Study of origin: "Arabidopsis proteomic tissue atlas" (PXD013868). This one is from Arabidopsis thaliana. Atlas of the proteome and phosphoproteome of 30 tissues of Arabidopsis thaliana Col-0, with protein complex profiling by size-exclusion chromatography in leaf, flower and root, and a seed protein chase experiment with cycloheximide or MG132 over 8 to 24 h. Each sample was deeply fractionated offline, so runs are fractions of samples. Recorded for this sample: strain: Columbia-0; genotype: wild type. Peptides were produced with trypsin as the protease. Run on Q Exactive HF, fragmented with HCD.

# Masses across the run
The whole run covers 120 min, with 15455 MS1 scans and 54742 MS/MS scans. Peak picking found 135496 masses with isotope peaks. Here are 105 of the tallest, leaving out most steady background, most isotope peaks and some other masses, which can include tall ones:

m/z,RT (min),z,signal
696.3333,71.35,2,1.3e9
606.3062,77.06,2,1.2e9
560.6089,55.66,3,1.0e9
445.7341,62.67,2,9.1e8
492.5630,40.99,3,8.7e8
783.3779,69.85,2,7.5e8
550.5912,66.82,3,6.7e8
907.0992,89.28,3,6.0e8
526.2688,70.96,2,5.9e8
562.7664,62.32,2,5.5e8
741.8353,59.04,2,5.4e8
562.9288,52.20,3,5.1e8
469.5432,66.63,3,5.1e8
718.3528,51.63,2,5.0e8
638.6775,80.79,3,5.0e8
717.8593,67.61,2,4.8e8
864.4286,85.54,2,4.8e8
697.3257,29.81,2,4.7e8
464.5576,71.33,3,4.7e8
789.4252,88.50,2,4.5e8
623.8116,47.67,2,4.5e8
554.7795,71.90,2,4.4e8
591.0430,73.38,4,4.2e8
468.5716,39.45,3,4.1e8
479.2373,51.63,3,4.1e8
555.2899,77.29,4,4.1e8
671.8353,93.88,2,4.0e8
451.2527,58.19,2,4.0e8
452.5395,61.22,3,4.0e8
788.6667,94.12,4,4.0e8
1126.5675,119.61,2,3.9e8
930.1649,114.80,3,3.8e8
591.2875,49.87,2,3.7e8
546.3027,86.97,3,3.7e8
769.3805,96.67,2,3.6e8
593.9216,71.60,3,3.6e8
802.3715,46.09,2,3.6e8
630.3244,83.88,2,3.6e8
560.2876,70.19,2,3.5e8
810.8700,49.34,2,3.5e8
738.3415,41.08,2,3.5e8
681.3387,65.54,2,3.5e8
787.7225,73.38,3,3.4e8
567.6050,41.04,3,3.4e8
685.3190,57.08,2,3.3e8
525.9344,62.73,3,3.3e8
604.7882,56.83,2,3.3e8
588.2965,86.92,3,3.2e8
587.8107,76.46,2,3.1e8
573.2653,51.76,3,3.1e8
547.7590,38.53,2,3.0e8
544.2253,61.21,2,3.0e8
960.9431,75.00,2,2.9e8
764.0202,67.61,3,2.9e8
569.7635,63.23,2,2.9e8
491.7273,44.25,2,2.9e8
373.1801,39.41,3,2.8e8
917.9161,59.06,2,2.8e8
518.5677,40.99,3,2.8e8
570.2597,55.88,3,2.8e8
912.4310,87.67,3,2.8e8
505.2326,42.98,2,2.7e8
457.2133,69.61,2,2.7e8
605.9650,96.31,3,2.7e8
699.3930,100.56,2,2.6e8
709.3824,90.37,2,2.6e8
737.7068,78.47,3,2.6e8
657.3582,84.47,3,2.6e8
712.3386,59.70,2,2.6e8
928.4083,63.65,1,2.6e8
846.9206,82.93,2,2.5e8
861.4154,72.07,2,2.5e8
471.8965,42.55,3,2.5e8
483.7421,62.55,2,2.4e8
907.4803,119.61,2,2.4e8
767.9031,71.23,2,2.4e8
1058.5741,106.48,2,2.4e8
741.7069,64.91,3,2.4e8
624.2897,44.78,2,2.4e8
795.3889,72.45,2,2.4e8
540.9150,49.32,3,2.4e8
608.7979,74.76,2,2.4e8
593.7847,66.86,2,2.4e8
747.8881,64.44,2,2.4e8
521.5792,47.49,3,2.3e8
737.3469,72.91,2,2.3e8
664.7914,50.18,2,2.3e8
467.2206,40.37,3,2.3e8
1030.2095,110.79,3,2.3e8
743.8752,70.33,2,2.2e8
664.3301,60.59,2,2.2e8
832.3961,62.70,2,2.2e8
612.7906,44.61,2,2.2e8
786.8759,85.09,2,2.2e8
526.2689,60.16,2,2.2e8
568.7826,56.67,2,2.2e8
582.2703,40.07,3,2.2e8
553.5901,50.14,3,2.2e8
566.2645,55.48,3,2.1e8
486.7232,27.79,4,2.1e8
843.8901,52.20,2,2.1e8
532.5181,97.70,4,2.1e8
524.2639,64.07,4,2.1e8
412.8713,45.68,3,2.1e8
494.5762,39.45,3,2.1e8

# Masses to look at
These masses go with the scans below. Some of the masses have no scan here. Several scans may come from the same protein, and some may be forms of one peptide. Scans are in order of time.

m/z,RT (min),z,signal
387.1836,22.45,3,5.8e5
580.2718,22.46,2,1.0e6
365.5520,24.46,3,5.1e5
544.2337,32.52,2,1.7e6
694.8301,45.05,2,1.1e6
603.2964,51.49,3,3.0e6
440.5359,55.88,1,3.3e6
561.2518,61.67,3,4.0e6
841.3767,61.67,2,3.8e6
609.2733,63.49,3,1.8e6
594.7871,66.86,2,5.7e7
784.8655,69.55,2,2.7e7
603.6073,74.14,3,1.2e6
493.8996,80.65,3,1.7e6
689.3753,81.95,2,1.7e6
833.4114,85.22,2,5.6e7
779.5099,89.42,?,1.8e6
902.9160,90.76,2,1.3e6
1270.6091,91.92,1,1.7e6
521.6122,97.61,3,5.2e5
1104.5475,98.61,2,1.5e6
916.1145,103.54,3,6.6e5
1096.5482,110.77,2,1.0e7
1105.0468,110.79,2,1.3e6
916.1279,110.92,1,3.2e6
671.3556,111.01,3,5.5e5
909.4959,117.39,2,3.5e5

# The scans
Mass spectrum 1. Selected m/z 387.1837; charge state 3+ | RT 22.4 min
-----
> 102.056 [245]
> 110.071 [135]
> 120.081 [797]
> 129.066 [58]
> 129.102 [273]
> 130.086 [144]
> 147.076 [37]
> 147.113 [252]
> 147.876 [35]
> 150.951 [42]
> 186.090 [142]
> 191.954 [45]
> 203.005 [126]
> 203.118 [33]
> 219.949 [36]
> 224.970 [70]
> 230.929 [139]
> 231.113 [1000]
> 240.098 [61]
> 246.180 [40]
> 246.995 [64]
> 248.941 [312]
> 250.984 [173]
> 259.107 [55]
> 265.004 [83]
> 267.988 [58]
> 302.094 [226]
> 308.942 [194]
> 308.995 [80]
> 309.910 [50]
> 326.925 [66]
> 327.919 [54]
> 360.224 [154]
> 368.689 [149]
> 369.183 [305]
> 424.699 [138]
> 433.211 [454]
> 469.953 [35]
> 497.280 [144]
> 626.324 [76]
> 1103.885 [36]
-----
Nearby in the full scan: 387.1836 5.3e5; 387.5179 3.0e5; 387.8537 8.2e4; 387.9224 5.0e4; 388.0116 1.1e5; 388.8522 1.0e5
Sequences that fit:
#1 EFEQEHNVK [99%]
Ion assignments: 102.06 is a(1), 110.07 is imm(H), 120.08 is imm(F), 129.10 is y(1)-H2O, 130.09 is y(1)-NH3, 147.11 is y(1), 246.18 is y(2), 259.11 is b(2)-H2O, 360.22 is y(3), 368.69 is y(6)-H2O++, 369.18 is y(6)-NH3++, 433.21 is y(7)-H2O++, 497.28 is y(4), 626.32 is y(5)

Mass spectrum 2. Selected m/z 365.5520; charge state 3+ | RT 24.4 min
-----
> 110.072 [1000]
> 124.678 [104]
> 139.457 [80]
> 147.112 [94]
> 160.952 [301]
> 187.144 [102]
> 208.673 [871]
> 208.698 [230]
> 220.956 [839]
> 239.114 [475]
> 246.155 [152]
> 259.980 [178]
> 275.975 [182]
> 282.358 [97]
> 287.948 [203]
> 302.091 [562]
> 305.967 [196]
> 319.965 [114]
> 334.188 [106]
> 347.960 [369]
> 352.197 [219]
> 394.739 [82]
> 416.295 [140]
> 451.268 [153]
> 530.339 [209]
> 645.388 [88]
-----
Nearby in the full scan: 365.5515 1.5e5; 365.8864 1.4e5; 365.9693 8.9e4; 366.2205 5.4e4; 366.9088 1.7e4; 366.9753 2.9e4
Sequences that fit:
#1 HTLVNNLRK [99%]
Ion assignments: 110.07 is imm(H), 147.11 is y(1), 239.11 is b(2), 334.19 is b(3)-H2O, 352.20 is b(3), 416.30 is y(3), 451.27 is b(4), 530.34 is y(4)

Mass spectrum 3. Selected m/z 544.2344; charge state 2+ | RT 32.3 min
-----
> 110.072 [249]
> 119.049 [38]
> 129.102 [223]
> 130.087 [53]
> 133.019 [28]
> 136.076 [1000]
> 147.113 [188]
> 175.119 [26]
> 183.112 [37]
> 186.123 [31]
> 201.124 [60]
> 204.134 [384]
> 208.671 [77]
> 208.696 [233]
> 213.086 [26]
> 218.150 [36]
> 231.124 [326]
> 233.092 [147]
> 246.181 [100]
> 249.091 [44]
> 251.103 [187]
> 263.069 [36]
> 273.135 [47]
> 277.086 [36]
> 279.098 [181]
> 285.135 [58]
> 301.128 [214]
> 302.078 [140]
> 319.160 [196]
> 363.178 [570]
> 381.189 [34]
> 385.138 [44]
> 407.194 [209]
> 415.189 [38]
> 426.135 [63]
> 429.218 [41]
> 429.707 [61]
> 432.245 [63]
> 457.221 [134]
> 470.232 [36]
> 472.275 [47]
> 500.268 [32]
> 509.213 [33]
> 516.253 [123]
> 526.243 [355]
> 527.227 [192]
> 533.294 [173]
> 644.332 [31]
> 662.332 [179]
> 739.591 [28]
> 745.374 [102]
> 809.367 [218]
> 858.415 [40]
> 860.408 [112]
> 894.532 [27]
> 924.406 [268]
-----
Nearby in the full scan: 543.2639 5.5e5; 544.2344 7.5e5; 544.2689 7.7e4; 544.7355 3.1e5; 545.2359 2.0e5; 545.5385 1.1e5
Sequences that fit:
#1 YDM[+15.9949]ETIDGK [99%]
Ion assignments: 129.10 is y(1)-H2O, 130.09 is y(1)-NH3, 136.08 is imm(Y), 147.11 is y(1), 186.12 is y(2)-H2O, 204.13 is y(2), 249.09 is internal M[+15.9949]E-CO, 251.10 is a(2), 263.07 is internal DM[+15.9949], 277.09 is internal M[+15.9949]E, 279.10 is b(2), 319.16 is y(3), 426.14 is b(3), 432.25 is y(4), 533.29 is y(5), 644.33 is y(6)-H2O, 662.33 is y(6), 745.37 is y(7)-CH4SO, 809.37 is y(7), 924.41 is y(8)

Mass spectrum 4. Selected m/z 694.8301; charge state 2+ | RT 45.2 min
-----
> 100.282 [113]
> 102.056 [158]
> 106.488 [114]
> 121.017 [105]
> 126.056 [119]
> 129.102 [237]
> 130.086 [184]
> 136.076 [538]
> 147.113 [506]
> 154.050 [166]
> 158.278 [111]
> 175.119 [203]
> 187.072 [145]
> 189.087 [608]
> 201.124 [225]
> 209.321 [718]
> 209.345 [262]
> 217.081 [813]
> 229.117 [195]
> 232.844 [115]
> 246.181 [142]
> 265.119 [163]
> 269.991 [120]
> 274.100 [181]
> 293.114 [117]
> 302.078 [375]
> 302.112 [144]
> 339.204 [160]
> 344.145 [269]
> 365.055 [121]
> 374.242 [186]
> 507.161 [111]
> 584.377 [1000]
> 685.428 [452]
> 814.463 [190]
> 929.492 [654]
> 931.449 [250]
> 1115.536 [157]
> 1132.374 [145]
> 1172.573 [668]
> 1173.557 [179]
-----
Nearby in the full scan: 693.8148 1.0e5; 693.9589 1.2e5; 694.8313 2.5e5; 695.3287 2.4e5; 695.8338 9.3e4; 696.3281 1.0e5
Sequences that fit:
#1 SEGGEDETPLQVK [99%]
Ion assignments: 102.06 is imm(E), 129.10 is y(1)-H2O, 130.09 is y(1)-NH3, 147.11 is y(1), 187.07 is internal EG, 189.09 is a(2), 217.08 is b(2), 246.18 is y(2), 274.10 is b(3), 339.20 is internal PLQ, 374.24 is y(3), 584.38 is y(5), 685.43 is y(6), 814.46 is y(7), 929.49 is y(8), 1115.54 is y(10), 1172.57 is y(11)

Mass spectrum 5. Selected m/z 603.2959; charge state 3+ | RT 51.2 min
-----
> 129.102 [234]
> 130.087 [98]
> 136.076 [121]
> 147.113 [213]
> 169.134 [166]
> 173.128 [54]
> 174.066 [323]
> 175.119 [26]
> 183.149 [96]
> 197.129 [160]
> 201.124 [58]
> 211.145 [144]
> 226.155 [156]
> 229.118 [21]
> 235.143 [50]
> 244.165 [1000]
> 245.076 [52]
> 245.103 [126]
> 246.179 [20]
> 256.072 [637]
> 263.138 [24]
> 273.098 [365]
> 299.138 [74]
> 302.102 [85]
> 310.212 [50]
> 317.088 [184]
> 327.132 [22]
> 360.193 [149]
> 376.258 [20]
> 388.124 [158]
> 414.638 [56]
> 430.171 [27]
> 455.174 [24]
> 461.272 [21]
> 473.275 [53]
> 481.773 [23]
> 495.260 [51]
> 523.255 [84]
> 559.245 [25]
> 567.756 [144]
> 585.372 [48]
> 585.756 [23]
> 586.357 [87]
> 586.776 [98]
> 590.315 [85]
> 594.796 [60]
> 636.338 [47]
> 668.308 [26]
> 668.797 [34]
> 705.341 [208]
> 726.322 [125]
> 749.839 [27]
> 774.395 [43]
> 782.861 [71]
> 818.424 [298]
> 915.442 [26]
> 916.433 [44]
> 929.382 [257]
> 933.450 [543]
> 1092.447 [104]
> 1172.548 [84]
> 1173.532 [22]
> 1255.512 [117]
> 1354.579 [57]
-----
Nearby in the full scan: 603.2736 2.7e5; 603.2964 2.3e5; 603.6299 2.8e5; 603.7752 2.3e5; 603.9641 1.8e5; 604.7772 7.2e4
Sequences that fit:
#1 LPVYYPSQEEKDDPK [90%]
Ion assignments: 129.10 is y(1)-H2O, 130.09 is y(1)-NH3, 136.08 is imm(Y), 147.11 is y(1), 183.15 is a(2), 211.15 is b(2), 226.16 is y(2)-H2O, 244.17 is y(2), 310.21 is b(3), 360.19 is internal PVY, 473.28 is b(4), 523.26 is internal PVYY, 586.78 is y(10)++, 636.34 is b(5), 668.31 is y(11)++, 749.84 is y(12)++, 782.86 is b(13)++, 1172.55 is y(10)

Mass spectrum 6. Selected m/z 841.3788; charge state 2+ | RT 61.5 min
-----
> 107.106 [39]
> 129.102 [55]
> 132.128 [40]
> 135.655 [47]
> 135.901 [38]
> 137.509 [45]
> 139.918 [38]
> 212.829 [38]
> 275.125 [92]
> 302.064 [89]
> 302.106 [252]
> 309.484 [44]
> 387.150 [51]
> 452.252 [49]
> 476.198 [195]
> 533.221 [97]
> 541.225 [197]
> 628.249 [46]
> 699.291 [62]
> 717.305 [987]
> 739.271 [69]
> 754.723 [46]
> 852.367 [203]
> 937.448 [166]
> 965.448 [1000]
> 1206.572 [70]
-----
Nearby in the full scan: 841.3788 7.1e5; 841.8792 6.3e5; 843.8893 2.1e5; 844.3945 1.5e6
Sequences that fit:
#1 HHDGYELLPSGPSDSA [90%]
Ion assignments: 275.13 is b(2), 387.15 is internal PSDS, 476.20 is y(5), 533.22 is y(6), 541.23 is internal PSGPSD, 699.29 is y(8)-H2O, 717.31 is y(8), 739.27 is b(6), 852.37 is b(7), 937.45 is a(8), 965.45 is b(8)

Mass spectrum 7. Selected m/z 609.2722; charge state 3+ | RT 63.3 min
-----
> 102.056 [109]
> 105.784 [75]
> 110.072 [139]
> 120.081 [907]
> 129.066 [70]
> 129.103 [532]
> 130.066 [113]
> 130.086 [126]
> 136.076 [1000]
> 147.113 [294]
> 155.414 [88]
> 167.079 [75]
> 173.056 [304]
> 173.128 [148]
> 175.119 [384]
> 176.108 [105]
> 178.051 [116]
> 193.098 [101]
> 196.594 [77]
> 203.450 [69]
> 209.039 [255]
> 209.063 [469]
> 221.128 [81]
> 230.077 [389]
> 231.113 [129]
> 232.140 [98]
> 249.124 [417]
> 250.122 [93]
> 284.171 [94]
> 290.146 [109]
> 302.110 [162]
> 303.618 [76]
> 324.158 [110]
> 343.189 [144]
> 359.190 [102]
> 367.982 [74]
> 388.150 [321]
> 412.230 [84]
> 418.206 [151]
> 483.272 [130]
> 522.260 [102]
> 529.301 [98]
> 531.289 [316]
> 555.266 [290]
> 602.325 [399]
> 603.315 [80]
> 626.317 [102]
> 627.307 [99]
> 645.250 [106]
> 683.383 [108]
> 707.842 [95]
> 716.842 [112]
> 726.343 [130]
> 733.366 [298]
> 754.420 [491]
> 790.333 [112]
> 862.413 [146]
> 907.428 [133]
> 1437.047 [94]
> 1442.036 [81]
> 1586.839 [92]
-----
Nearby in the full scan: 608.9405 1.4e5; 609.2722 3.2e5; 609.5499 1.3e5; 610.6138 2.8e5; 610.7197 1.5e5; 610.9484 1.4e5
Sequences that fit:
#1 DGGYSDDM[+15.9949]TLASLAGAHK isolated at M+1 [99%]
Ion assignments: 110.07 is imm(H), 129.10 is y(1)-H2O, 130.09 is y(1)-NH3, 136.08 is imm(Y), 147.11 is y(1), 173.06 is b(2), 230.08 is b(3), 284.17 is y(2), 412.23 is y(4), 483.27 is y(5), 683.38 is y(7), 707.84 is y(14)-H2O++, 716.84 is y(14)++, 754.42 is y(8)

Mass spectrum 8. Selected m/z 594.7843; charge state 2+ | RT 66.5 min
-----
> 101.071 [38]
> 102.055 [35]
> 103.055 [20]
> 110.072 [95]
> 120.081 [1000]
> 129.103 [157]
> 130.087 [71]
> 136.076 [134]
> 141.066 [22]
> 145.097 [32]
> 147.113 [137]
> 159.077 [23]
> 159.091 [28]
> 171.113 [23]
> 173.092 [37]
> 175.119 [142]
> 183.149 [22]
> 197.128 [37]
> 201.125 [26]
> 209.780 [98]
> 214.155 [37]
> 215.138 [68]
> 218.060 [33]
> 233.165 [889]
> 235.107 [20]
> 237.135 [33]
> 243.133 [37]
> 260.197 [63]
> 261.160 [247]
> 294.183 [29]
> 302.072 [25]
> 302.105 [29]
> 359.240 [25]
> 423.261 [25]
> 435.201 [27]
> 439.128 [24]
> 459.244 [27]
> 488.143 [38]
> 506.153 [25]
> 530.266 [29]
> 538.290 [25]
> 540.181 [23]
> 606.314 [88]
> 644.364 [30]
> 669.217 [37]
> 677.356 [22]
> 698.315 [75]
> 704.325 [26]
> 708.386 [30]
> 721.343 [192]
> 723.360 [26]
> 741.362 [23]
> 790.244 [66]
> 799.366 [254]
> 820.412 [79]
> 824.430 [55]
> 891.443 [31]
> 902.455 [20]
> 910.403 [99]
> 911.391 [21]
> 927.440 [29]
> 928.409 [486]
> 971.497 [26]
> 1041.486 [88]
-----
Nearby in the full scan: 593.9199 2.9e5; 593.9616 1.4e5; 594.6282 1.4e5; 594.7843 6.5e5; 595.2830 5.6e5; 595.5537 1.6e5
Sequences that fit:
#1 FLETC[+57.0215]DYIK [99%]
Ion assignments: 102.06 is imm(E), 120.08 is imm(F), 129.10 is y(1)-H2O, 130.09 is y(1)-NH3, 136.08 is imm(Y), 147.11 is y(1), 215.14 is internal LE-CO, 233.17 is a(2), 243.13 is internal LE, 260.20 is y(2), 261.16 is b(2), 423.26 is y(3), 439.13 is internal C[+57.0215]DY, 506.15 is internal ETC[+57.0215]D, 538.29 is y(4), 540.18 is internal TC[+57.0215]DY, 698.32 is y(5), 799.37 is y(6), 910.40 is y(7)-H2O, 911.39 is y(7)-NH3, 928.41 is y(7), 1041.49 is y(8)

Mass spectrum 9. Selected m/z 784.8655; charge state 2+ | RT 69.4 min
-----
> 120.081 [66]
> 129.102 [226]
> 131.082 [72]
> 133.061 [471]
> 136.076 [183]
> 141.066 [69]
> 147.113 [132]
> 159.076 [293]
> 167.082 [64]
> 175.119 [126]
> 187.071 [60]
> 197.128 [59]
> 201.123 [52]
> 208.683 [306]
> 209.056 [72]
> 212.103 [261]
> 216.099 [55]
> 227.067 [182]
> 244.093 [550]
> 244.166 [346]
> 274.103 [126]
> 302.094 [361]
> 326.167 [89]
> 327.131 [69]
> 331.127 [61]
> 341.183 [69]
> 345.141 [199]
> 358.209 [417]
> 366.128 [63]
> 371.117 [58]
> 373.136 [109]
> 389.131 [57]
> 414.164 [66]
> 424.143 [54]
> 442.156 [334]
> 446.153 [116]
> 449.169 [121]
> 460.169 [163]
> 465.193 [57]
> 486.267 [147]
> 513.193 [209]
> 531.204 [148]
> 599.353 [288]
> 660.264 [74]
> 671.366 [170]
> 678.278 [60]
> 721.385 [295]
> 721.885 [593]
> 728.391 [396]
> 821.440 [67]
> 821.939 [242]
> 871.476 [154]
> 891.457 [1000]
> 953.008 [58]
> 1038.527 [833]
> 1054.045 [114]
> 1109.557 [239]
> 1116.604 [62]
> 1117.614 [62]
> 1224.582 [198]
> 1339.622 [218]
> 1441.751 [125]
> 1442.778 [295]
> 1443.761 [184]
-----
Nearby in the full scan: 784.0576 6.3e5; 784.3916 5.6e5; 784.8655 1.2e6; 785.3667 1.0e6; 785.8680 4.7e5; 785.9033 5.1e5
Sequences that fit:
#1 ASADDAFYELQNPK [99%]
Ion assignments: 120.08 is imm(F), 129.10 is y(1)-H2O, 131.08 is a(2), 136.08 is imm(Y), 141.07 is b(2)-H2O, 147.11 is y(1), 159.08 is b(2), 187.07 is internal AD, 212.10 is b(3)-H2O, 244.17 is y(2), 274.10 is internal SAD, 327.13 is b(4)-H2O, 341.18 is y(3)-NH3, 345.14 is b(4), 358.21 is y(3), 373.14 is internal ADDA, 389.13 is internal SADD, 442.16 is b(5)-H2O, 449.17 is internal DDAF, 460.17 is b(5), 486.27 is y(4), 513.19 is b(6)-H2O, 531.20 is b(6), 599.35 is y(5), 660.26 is b(7)-H2O, 678.28 is b(7), 728.39 is y(6), 891.46 is y(7), 1038.53 is y(8), 1109.56 is y(9), 1224.58 is y(10), 1339.62 is y(11)

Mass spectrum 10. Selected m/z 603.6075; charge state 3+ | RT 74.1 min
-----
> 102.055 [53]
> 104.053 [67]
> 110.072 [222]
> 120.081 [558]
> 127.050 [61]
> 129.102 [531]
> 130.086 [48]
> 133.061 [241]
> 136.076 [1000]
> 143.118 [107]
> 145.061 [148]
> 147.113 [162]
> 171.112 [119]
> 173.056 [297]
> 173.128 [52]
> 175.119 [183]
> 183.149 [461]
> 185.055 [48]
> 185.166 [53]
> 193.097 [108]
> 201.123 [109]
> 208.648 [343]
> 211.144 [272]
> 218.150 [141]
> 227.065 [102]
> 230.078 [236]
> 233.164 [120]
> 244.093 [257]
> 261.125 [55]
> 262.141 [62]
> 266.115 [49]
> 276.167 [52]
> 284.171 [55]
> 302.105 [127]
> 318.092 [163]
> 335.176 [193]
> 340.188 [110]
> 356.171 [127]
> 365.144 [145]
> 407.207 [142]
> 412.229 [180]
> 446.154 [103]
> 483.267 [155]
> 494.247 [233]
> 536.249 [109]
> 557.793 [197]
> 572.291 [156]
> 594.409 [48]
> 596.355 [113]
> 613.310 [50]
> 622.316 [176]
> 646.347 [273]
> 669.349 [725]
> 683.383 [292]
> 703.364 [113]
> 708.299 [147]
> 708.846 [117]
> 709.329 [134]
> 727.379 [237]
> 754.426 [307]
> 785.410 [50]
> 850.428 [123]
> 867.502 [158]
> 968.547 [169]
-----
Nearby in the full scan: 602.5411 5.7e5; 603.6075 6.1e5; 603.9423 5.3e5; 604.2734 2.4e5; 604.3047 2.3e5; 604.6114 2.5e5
Sequences that fit:
#1 DGGYSDDMTLASLAGAHK [99%]
Ion assignments: 104.05 is imm(M), 110.07 is imm(H), 129.10 is y(1)-H2O, 130.09 is y(1)-NH3, 136.08 is imm(Y), 145.06 is a(2), 147.11 is y(1), 173.06 is b(2), 230.08 is b(3), 284.17 is y(2), 318.09 is internal SDD, 365.14 is internal GGYS, 412.23 is y(4), 483.27 is y(5), 596.36 is y(6), 683.38 is y(7), 708.85 is y(14)++, 754.43 is y(8), 867.50 is y(9), 968.55 is y(10)

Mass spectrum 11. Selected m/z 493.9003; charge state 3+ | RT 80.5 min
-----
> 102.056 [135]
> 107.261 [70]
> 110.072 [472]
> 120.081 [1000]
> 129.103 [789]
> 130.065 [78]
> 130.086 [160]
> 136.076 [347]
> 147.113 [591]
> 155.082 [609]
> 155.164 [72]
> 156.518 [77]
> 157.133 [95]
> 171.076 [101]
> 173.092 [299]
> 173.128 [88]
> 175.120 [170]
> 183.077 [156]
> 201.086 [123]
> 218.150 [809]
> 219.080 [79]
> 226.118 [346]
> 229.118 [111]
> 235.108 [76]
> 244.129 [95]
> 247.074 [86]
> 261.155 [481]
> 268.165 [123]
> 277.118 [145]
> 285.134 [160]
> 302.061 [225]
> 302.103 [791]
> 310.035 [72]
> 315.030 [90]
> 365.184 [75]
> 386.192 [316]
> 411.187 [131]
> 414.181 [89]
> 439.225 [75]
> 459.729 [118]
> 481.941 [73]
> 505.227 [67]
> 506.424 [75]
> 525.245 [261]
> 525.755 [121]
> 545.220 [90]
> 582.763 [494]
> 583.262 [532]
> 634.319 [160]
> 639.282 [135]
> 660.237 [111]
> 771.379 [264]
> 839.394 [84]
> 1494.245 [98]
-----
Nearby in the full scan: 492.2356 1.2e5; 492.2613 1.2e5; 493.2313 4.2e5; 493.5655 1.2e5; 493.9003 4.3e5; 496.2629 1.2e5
Sequences that fit:
#1 EAIDMFHEMINK isolated at M+2 [99%]
Ion assignments: 102.06 is a(1), 110.07 is imm(H), 120.08 is imm(F), 129.10 is y(1)-H2O, 130.09 is y(1)-NH3, 147.11 is y(1), 173.09 is a(2), 183.08 is b(2)-H2O, 201.09 is b(2), 219.08 is internal DM-CO, 229.12 is internal ID, 244.13 is y(2)-NH3, 247.07 is internal DM, 261.16 is y(2), 285.13 is internal FH, 386.19 is y(6)++, 411.19 is b(4)-H2O, 459.73 is y(7)++, 525.25 is y(8)++, 545.22 is internal MFHE, 582.76 is y(9)++, 583.26 is y(9)++ isotope, 634.32 is y(5), 771.38 is y(6)

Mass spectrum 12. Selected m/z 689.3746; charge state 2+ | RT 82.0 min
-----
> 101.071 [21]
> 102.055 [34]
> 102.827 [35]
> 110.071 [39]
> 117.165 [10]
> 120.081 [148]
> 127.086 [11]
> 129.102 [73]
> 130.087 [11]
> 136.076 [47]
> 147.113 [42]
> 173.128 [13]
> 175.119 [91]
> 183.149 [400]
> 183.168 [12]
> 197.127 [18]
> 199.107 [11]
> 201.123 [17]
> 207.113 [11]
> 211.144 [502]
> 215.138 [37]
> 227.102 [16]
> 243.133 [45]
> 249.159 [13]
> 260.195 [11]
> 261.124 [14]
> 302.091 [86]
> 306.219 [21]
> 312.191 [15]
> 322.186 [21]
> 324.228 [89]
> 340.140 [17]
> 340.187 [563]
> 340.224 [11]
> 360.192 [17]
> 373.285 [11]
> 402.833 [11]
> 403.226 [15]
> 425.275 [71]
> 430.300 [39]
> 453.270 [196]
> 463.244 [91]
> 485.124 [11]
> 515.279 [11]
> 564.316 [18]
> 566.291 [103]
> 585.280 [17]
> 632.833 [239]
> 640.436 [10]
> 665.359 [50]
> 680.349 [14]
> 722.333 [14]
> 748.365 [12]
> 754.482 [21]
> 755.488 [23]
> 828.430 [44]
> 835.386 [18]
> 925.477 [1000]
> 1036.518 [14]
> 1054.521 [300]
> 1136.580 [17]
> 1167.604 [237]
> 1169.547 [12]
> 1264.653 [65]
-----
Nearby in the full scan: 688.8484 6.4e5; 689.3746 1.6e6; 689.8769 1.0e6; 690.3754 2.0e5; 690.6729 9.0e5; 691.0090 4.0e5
Sequences that fit:
#1 IPLEPYVYVER [99%]
Ion assignments: 102.06 is imm(E), 136.08 is imm(Y), 175.12 is y(1), 183.15 is a(2), 199.11 is internal EP-CO, 211.14 is b(2), 215.14 is internal LE-CO, 227.10 is internal EP, 243.13 is internal LE, 261.12 is internal PY, 306.22 is b(3)-H2O, 324.23 is b(3), 340.19 is internal PLE, 360.19 is internal PYV, 403.23 is y(3), 425.28 is a(4), 453.27 is b(4), 463.24 is y(7)++, 566.29 is y(4), 632.83 is y(10)++, 665.36 is y(5), 828.43 is y(6), 925.48 is y(7), 1036.52 is y(8)-H2O, 1054.52 is y(8), 1167.60 is y(9), 1264.65 is y(10)
Likely also present: FSGGSHGFVVGHIC[+57.0215]PEAQEGGPIGLIK, charge 4, m/z 688.35; its peaks: 147.11 is y(1), 260.20 is y(2), 430.30 is y(4), 640.44 is y(6), 754.48 is y(8), 1169.55 is b(12)

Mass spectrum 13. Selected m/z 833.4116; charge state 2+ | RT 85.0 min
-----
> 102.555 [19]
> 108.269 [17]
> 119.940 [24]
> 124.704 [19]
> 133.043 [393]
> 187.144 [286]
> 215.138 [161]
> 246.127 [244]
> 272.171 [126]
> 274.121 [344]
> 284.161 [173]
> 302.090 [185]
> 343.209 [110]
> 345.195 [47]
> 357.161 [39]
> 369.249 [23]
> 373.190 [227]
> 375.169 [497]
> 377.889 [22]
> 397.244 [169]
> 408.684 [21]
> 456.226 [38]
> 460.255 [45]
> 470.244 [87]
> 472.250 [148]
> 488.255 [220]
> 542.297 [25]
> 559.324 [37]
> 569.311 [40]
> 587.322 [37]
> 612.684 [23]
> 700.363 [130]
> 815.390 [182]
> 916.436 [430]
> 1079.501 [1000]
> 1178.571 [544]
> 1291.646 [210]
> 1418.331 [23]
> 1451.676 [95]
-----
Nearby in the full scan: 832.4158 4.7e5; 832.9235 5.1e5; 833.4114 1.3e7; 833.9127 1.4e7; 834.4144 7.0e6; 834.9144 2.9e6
Sequences that fit:
#1 TLC[+57.0215]LVYTDLDEAPR [99%]
Ion assignments: 133.04 is imm(C(cam)), 187.14 is a(2), 215.14 is b(2), 246.13 is internal LC[+57.0215]-CO, 272.17 is y(2), 274.12 is internal LC[+57.0215], 343.21 is y(3), 357.16 is b(3)-H2O, 373.19 is internal C[+57.0215]LV, 375.17 is b(3), 470.24 is b(4)-H2O, 472.25 is y(4), 488.26 is b(4), 559.32 is a(5), 569.31 is b(5)-H2O, 587.32 is b(5), 700.36 is y(6), 815.39 is y(7), 916.44 is y(8), 1079.50 is y(9), 1178.57 is y(10), 1291.65 is y(11), 1451.68 is y(12)

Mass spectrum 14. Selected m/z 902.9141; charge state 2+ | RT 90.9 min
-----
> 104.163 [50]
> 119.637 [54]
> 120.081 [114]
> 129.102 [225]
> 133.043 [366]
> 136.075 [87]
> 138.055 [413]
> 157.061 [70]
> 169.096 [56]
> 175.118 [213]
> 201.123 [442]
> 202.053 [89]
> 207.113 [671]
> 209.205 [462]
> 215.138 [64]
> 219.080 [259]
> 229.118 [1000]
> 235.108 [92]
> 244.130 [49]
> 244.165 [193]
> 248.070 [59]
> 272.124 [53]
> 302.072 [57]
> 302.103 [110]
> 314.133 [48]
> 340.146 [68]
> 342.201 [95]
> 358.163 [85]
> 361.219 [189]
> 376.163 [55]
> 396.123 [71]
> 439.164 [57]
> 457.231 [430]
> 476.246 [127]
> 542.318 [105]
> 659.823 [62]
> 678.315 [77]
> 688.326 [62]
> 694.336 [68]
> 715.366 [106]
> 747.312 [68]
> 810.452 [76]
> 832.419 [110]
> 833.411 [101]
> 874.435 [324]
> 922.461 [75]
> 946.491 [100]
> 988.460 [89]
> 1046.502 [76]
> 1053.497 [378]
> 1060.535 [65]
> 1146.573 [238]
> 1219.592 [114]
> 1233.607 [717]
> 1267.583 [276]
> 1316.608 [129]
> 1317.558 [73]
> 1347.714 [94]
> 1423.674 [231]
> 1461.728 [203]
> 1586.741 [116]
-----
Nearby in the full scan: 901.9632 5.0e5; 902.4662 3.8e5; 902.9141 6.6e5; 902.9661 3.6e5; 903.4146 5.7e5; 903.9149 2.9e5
Sequences that fit:
#1 AM[+15.9949]YGVDVMLDSSFEPK [99%]
Ion assignments: 120.08 is imm(F), 129.10 is y(1)-H2O, 136.08 is imm(Y), 219.08 is b(2), 244.17 is y(2), 439.16 is b(4), 688.33 is b(7)-CH4SO, 694.34 is y(6), 922.46 is y(8), 1053.50 is y(9), 1267.58 is y(11), 1423.67 is y(13), 1586.74 is y(14)
Likely also present: VEIDISSNLNELDSVR, charge 2, m/z 901.96; its peaks: 175.12 is y(1), 229.12 is b(2), 342.20 is b(3), 361.22 is y(3), 457.23 is b(4), 476.25 is y(4), 832.42 is y(7), 1146.57 is y(10), 1233.61 is y(11)

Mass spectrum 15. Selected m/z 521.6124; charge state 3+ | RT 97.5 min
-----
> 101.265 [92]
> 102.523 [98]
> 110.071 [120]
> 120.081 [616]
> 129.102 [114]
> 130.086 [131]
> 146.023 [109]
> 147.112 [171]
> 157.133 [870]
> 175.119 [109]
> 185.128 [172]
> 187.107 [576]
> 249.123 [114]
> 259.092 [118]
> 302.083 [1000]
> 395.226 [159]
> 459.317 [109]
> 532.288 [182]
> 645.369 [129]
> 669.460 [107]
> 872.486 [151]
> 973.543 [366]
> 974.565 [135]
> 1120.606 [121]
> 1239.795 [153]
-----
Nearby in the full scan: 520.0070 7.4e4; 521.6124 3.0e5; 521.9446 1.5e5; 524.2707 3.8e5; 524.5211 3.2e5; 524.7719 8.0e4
Sequences that fit:
#1 LAEEFTNLLHTFK [99%]
Ion assignments: 110.07 is imm(H), 120.08 is imm(F), 129.10 is y(1)-H2O, 130.09 is y(1)-NH3, 147.11 is y(1), 157.13 is a(2), 185.13 is b(2), 249.12 is internal FT, 259.09 is internal EE, 395.23 is y(3), 532.29 is y(4), 645.37 is y(5), 872.49 is y(7), 973.54 is y(8), 1120.61 is y(9)

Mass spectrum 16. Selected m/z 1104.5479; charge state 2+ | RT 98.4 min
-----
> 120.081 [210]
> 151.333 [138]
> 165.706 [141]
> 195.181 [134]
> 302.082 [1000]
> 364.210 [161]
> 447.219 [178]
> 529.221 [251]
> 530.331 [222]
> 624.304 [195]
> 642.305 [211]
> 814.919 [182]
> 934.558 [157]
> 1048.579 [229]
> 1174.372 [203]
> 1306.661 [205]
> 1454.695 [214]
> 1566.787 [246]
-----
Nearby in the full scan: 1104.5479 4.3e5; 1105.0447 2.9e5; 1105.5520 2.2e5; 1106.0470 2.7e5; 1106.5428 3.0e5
Sequences that fit:
#1 ENADVIIM[+15.9949]DDNFATIVNVAK [60%]
Ion assignments: 120.08 is imm(F), 529.22 is b(5), 530.33 is y(5), 624.30 is b(6)-H2O, 642.31 is b(6), 1306.66 is y(12), 1566.79 is y(14)

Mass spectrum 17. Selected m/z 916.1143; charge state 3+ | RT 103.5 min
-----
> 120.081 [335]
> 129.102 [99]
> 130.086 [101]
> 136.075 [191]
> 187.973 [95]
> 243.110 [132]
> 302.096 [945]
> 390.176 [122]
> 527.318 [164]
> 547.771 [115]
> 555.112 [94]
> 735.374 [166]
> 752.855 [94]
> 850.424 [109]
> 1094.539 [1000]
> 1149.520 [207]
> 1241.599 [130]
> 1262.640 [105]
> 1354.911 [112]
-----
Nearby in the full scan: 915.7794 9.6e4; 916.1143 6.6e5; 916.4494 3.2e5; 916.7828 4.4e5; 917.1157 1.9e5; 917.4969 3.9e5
Sequences that fit:
#1 KEVGITDDQYINQFPFEAC[+57.0215]LVMK isolated at M+1 [90%]
Ion assignments: 120.08 is imm(F), 129.10 is y(1)-H2O, 130.09 is y(1)-NH3, 136.08 is imm(Y), 243.11 is internal NQ, 390.18 is internal NQF, 527.32 is b(5), 547.77 is y(9)++, 752.86 is b(13)++, 850.42 is y(7), 1094.54 is y(9), 1149.52 is b(10), 1241.60 is y(10), 1262.64 is b(11)

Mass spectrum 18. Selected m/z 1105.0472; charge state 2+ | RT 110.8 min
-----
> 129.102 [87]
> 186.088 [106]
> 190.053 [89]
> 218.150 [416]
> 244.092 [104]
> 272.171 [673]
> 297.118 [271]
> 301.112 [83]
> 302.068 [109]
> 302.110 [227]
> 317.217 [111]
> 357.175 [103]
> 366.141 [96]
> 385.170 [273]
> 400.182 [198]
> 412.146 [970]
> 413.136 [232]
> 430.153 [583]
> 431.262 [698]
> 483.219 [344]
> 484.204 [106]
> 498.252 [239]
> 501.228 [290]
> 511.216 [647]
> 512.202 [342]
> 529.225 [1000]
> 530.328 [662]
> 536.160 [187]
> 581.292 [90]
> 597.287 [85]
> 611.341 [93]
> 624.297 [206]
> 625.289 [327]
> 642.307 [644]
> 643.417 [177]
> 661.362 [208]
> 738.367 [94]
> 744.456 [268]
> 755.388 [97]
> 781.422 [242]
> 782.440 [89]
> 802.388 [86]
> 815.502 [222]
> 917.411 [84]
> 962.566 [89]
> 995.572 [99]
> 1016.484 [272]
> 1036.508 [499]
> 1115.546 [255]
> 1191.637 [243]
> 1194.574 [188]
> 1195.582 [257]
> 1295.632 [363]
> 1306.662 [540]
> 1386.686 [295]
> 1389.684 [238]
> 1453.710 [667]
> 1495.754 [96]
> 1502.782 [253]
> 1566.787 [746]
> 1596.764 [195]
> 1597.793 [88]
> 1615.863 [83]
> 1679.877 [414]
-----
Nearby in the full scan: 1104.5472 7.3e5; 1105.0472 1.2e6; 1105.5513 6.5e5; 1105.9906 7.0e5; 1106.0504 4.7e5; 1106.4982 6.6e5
Sequences that fit:
#1 ENADVIIM[+15.9949]DDNFATIVNVAK isolated at M+1 [99%]
Ion assignments: 129.10 is y(1)-H2O, 186.09 is internal NA, 218.15 is y(2), 244.09 is b(2), 297.12 is b(3)-H2O, 301.11 is internal NAD, 317.22 is y(3), 400.18 is internal NADV, 412.15 is b(4)-H2O, 413.14 is b(4)-NH3, 430.15 is b(4), 431.26 is y(4), 501.23 is a(5), 511.22 is b(5)-H2O, 512.20 is b(5)-NH3, 529.23 is b(5), 530.33 is y(5), 624.30 is b(6)-H2O, 625.29 is b(6)-NH3, 642.31 is b(6), 643.42 is y(6), 738.37 is b(7)-NH3, 744.46 is y(7), 755.39 is b(7), 815.50 is y(8), 962.57 is y(9), 1191.64 is y(11), 1306.66 is y(12), 1453.71 is y(13), 1502.78 is y(14)-CH4SO, 1566.79 is y(14), 1615.86 is y(15)-CH4SO, 1679.88 is y(15)

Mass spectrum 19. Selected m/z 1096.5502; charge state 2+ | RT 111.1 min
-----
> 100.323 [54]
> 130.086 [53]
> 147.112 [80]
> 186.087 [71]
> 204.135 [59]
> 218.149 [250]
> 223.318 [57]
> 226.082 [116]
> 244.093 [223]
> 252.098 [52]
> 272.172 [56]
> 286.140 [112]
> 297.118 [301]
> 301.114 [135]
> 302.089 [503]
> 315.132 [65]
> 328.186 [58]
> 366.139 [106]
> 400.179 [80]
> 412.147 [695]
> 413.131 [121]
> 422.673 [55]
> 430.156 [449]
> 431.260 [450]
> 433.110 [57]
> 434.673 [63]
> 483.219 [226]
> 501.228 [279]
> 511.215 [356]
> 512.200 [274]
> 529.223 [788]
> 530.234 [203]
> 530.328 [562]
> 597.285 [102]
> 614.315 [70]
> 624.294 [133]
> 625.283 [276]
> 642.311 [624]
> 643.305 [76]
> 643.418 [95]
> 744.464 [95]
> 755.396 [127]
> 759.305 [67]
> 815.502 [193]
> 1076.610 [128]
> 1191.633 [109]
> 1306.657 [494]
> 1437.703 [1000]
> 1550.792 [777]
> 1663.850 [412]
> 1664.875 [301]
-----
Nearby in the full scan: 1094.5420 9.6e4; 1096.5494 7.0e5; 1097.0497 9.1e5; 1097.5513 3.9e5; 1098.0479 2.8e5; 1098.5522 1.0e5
Sequences that fit:
#1 ENADVIIMDDNFATIVNVAK [99%]
Ion assignments: 130.09 is y(1)-NH3, 147.11 is y(1), 186.09 is internal NA, 218.15 is y(2), 226.08 is b(2)-H2O, 244.09 is b(2), 286.14 is internal ADV, 297.12 is b(3)-H2O, 301.11 is internal NAD, 315.13 is b(3), 328.19 is internal DVI, 400.18 is internal NADV, 412.15 is b(4)-H2O, 413.13 is b(4)-NH3, 430.16 is b(4), 431.26 is y(4), 501.23 is a(5), 511.22 is b(5)-H2O, 512.20 is b(5)-NH3, 529.22 is b(5), 530.33 is y(5), 614.32 is a(6), 624.29 is b(6)-H2O, 625.28 is b(6)-NH3, 642.31 is b(6), 643.42 is y(6), 744.46 is y(7), 755.40 is b(7), 815.50 is y(8), 1076.61 is y(10), 1191.63 is y(11), 1306.66 is y(12), 1437.70 is y(13), 1550.79 is y(14), 1663.85 is y(15)

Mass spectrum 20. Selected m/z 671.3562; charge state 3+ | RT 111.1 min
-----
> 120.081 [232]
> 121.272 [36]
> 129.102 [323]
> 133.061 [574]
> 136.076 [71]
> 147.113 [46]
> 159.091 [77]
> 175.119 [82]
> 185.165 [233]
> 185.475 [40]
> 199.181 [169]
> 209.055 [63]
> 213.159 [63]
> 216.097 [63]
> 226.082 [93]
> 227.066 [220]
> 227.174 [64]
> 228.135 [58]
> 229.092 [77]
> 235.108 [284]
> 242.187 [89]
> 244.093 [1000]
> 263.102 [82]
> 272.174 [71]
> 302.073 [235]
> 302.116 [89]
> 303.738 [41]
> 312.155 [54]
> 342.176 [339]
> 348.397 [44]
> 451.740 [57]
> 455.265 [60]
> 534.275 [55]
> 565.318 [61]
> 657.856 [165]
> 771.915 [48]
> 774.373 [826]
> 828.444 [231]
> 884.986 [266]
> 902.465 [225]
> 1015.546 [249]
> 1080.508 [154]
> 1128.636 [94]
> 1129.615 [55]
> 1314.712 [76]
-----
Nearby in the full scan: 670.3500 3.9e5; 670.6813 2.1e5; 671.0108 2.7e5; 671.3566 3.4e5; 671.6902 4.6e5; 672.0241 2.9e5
Sequences that fit:
#1 DQLNNLWILKPWNMAR [99%]
Ion assignments: 159.09 is imm(W), 175.12 is y(1), 199.18 is internal IL-CO, 216.10 is a(2), 226.08 is b(2)-H2O, 227.07 is b(2)-NH3, 227.17 is internal IL, 228.14 is internal LN, 229.09 is internal NN, 242.19 is internal LK, 244.09 is b(2), 342.18 is internal LNN, 451.74 is y(7)++, 657.86 is y(10)++, 774.37 is y(6), 828.44 is y(13)++, 884.99 is y(14)++, 902.47 is y(7), 1015.55 is y(8), 1128.64 is y(9), 1314.71 is y(10)

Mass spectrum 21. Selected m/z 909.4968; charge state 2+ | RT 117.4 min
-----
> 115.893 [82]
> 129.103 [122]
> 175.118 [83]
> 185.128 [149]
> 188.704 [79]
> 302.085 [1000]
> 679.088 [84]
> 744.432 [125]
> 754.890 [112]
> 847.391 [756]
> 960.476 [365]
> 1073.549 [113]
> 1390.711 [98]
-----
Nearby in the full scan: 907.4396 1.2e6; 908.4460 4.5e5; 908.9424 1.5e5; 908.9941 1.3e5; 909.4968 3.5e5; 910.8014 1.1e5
Sequences that fit:
#1 AILEFGLLLGGDVDTQR isolated at M+1 [90%]
Ion assignments: 175.12 is y(1), 185.13 is b(2), 744.43 is b(7), 847.39 is y(8), 960.48 is y(9), 1073.55 is y(10), 1390.71 is y(13)

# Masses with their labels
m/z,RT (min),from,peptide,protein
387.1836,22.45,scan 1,EFEQEHNVK,Tubulin--tyrosine ligase-like protein 12 SET-like domain-containing protein (A0A5S9WV66)
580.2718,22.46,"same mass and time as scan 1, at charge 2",EFEQEHNVK,Tubulin--tyrosine ligase-like protein 12 SET-like domain-containing protein (A0A5S9WV66)
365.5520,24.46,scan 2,HTLVNNLRK,ACA11
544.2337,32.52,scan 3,YDM[+15.9949]ETIDGK,Tubulin--tyrosine ligase-like protein 12 SET-like domain-containing protein (A0A5S9WV66)
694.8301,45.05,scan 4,SEGGEDETPLQVK,ACA11
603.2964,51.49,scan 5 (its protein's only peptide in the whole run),LPVYYPSQEEKDDPK,LPEAT1 (rests on one peptide)
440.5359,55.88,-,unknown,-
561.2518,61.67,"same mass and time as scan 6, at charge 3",HHDGYELLPSGPSDSA,ACA11
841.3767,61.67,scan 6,HHDGYELLPSGPSDSA,ACA11
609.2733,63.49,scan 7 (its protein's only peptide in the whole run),DGGYSDDM[+15.9949]TLASLAGAHK isolated at M+1,ceramide glucosyltransferase (A0A7G2EAA4) (rests on one peptide)
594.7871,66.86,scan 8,FLETC[+57.0215]DYIK,PRP40A
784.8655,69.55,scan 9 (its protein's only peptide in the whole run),ASADDAFYELQNPK,HIR4 (rests on one peptide)
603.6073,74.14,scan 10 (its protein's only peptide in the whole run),DGGYSDDMTLASLAGAHK,ceramide glucosyltransferase (A0A7G2EAA4) (rests on one peptide)
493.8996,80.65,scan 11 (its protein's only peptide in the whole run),EAIDMFHEMINK isolated at M+2,PCMP-H43 (rests on one peptide)
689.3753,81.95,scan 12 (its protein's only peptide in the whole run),IPLEPYVYVER,At3g48880 (rests on one peptide)
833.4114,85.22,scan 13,TLC[+57.0215]LVYTDLDEAPR,ACA11
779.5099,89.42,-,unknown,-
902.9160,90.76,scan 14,AM[+15.9949]YGVDVMLDSSFEPK,Tubulin--tyrosine ligase-like protein 12 SET-like domain-containing protein (A0A5S9WV66)
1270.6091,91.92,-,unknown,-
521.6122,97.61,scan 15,LAEEFTNLLHTFK,PRP40A
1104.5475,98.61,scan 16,ENADVIIM[+15.9949]DDNFATIVNVAK (uncertain),"ACA11, if the peptide is right"
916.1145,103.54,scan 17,KEVGITDDQYINQFPFEAC[+57.0215]LVMK isolated at M+1,Tubulin--tyrosine ligase-like protein 12 SET-like domain-containing protein (A0A5S9WV66)
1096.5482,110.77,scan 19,ENADVIIMDDNFATIVNVAK,ACA11
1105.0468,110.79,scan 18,ENADVIIM[+15.9949]DDNFATIVNVAK isolated at M+1,ACA11
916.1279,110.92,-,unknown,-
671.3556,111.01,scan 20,DQLNNLWILKPWNMAR,Tubulin--tyrosine ligase-like protein 12 SET-like domain-containing protein (A0A5S9WV66)
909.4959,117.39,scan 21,AILEFGLLLGGDVDTQR isolated at M+1,ACA11

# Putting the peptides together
- Scans 1, 3, 14, 17 and 20: 5 peptides of Tubulin--tyrosine ligase-like protein 12 SET-like domain-containing protein (C24_LOCUS6686, A0A5S9WV66). These scans cover residues 569-591, 631-646, 750-758, 791-806 and 822-830 of its 857 residues.
- Scans 2, 4, 6, 13, 18, 19 and 21: 6 peptides of Putative calcium-transporting ATPase 11, plasma membrane-type (ACA11, Q9M2L4). These scans cover residues 332-344, 522-538, 617-630, 728-736, 773-792 and 1010-1025 of its 1025 residues. Scan 16 may belong here too.
- Scans 8 and 15: 2 peptides of Pre-mRNA-processing protein 40A (PRP40A, B6EUA9). These scans cover residues 549-557 and 749-761 of its 958 residues.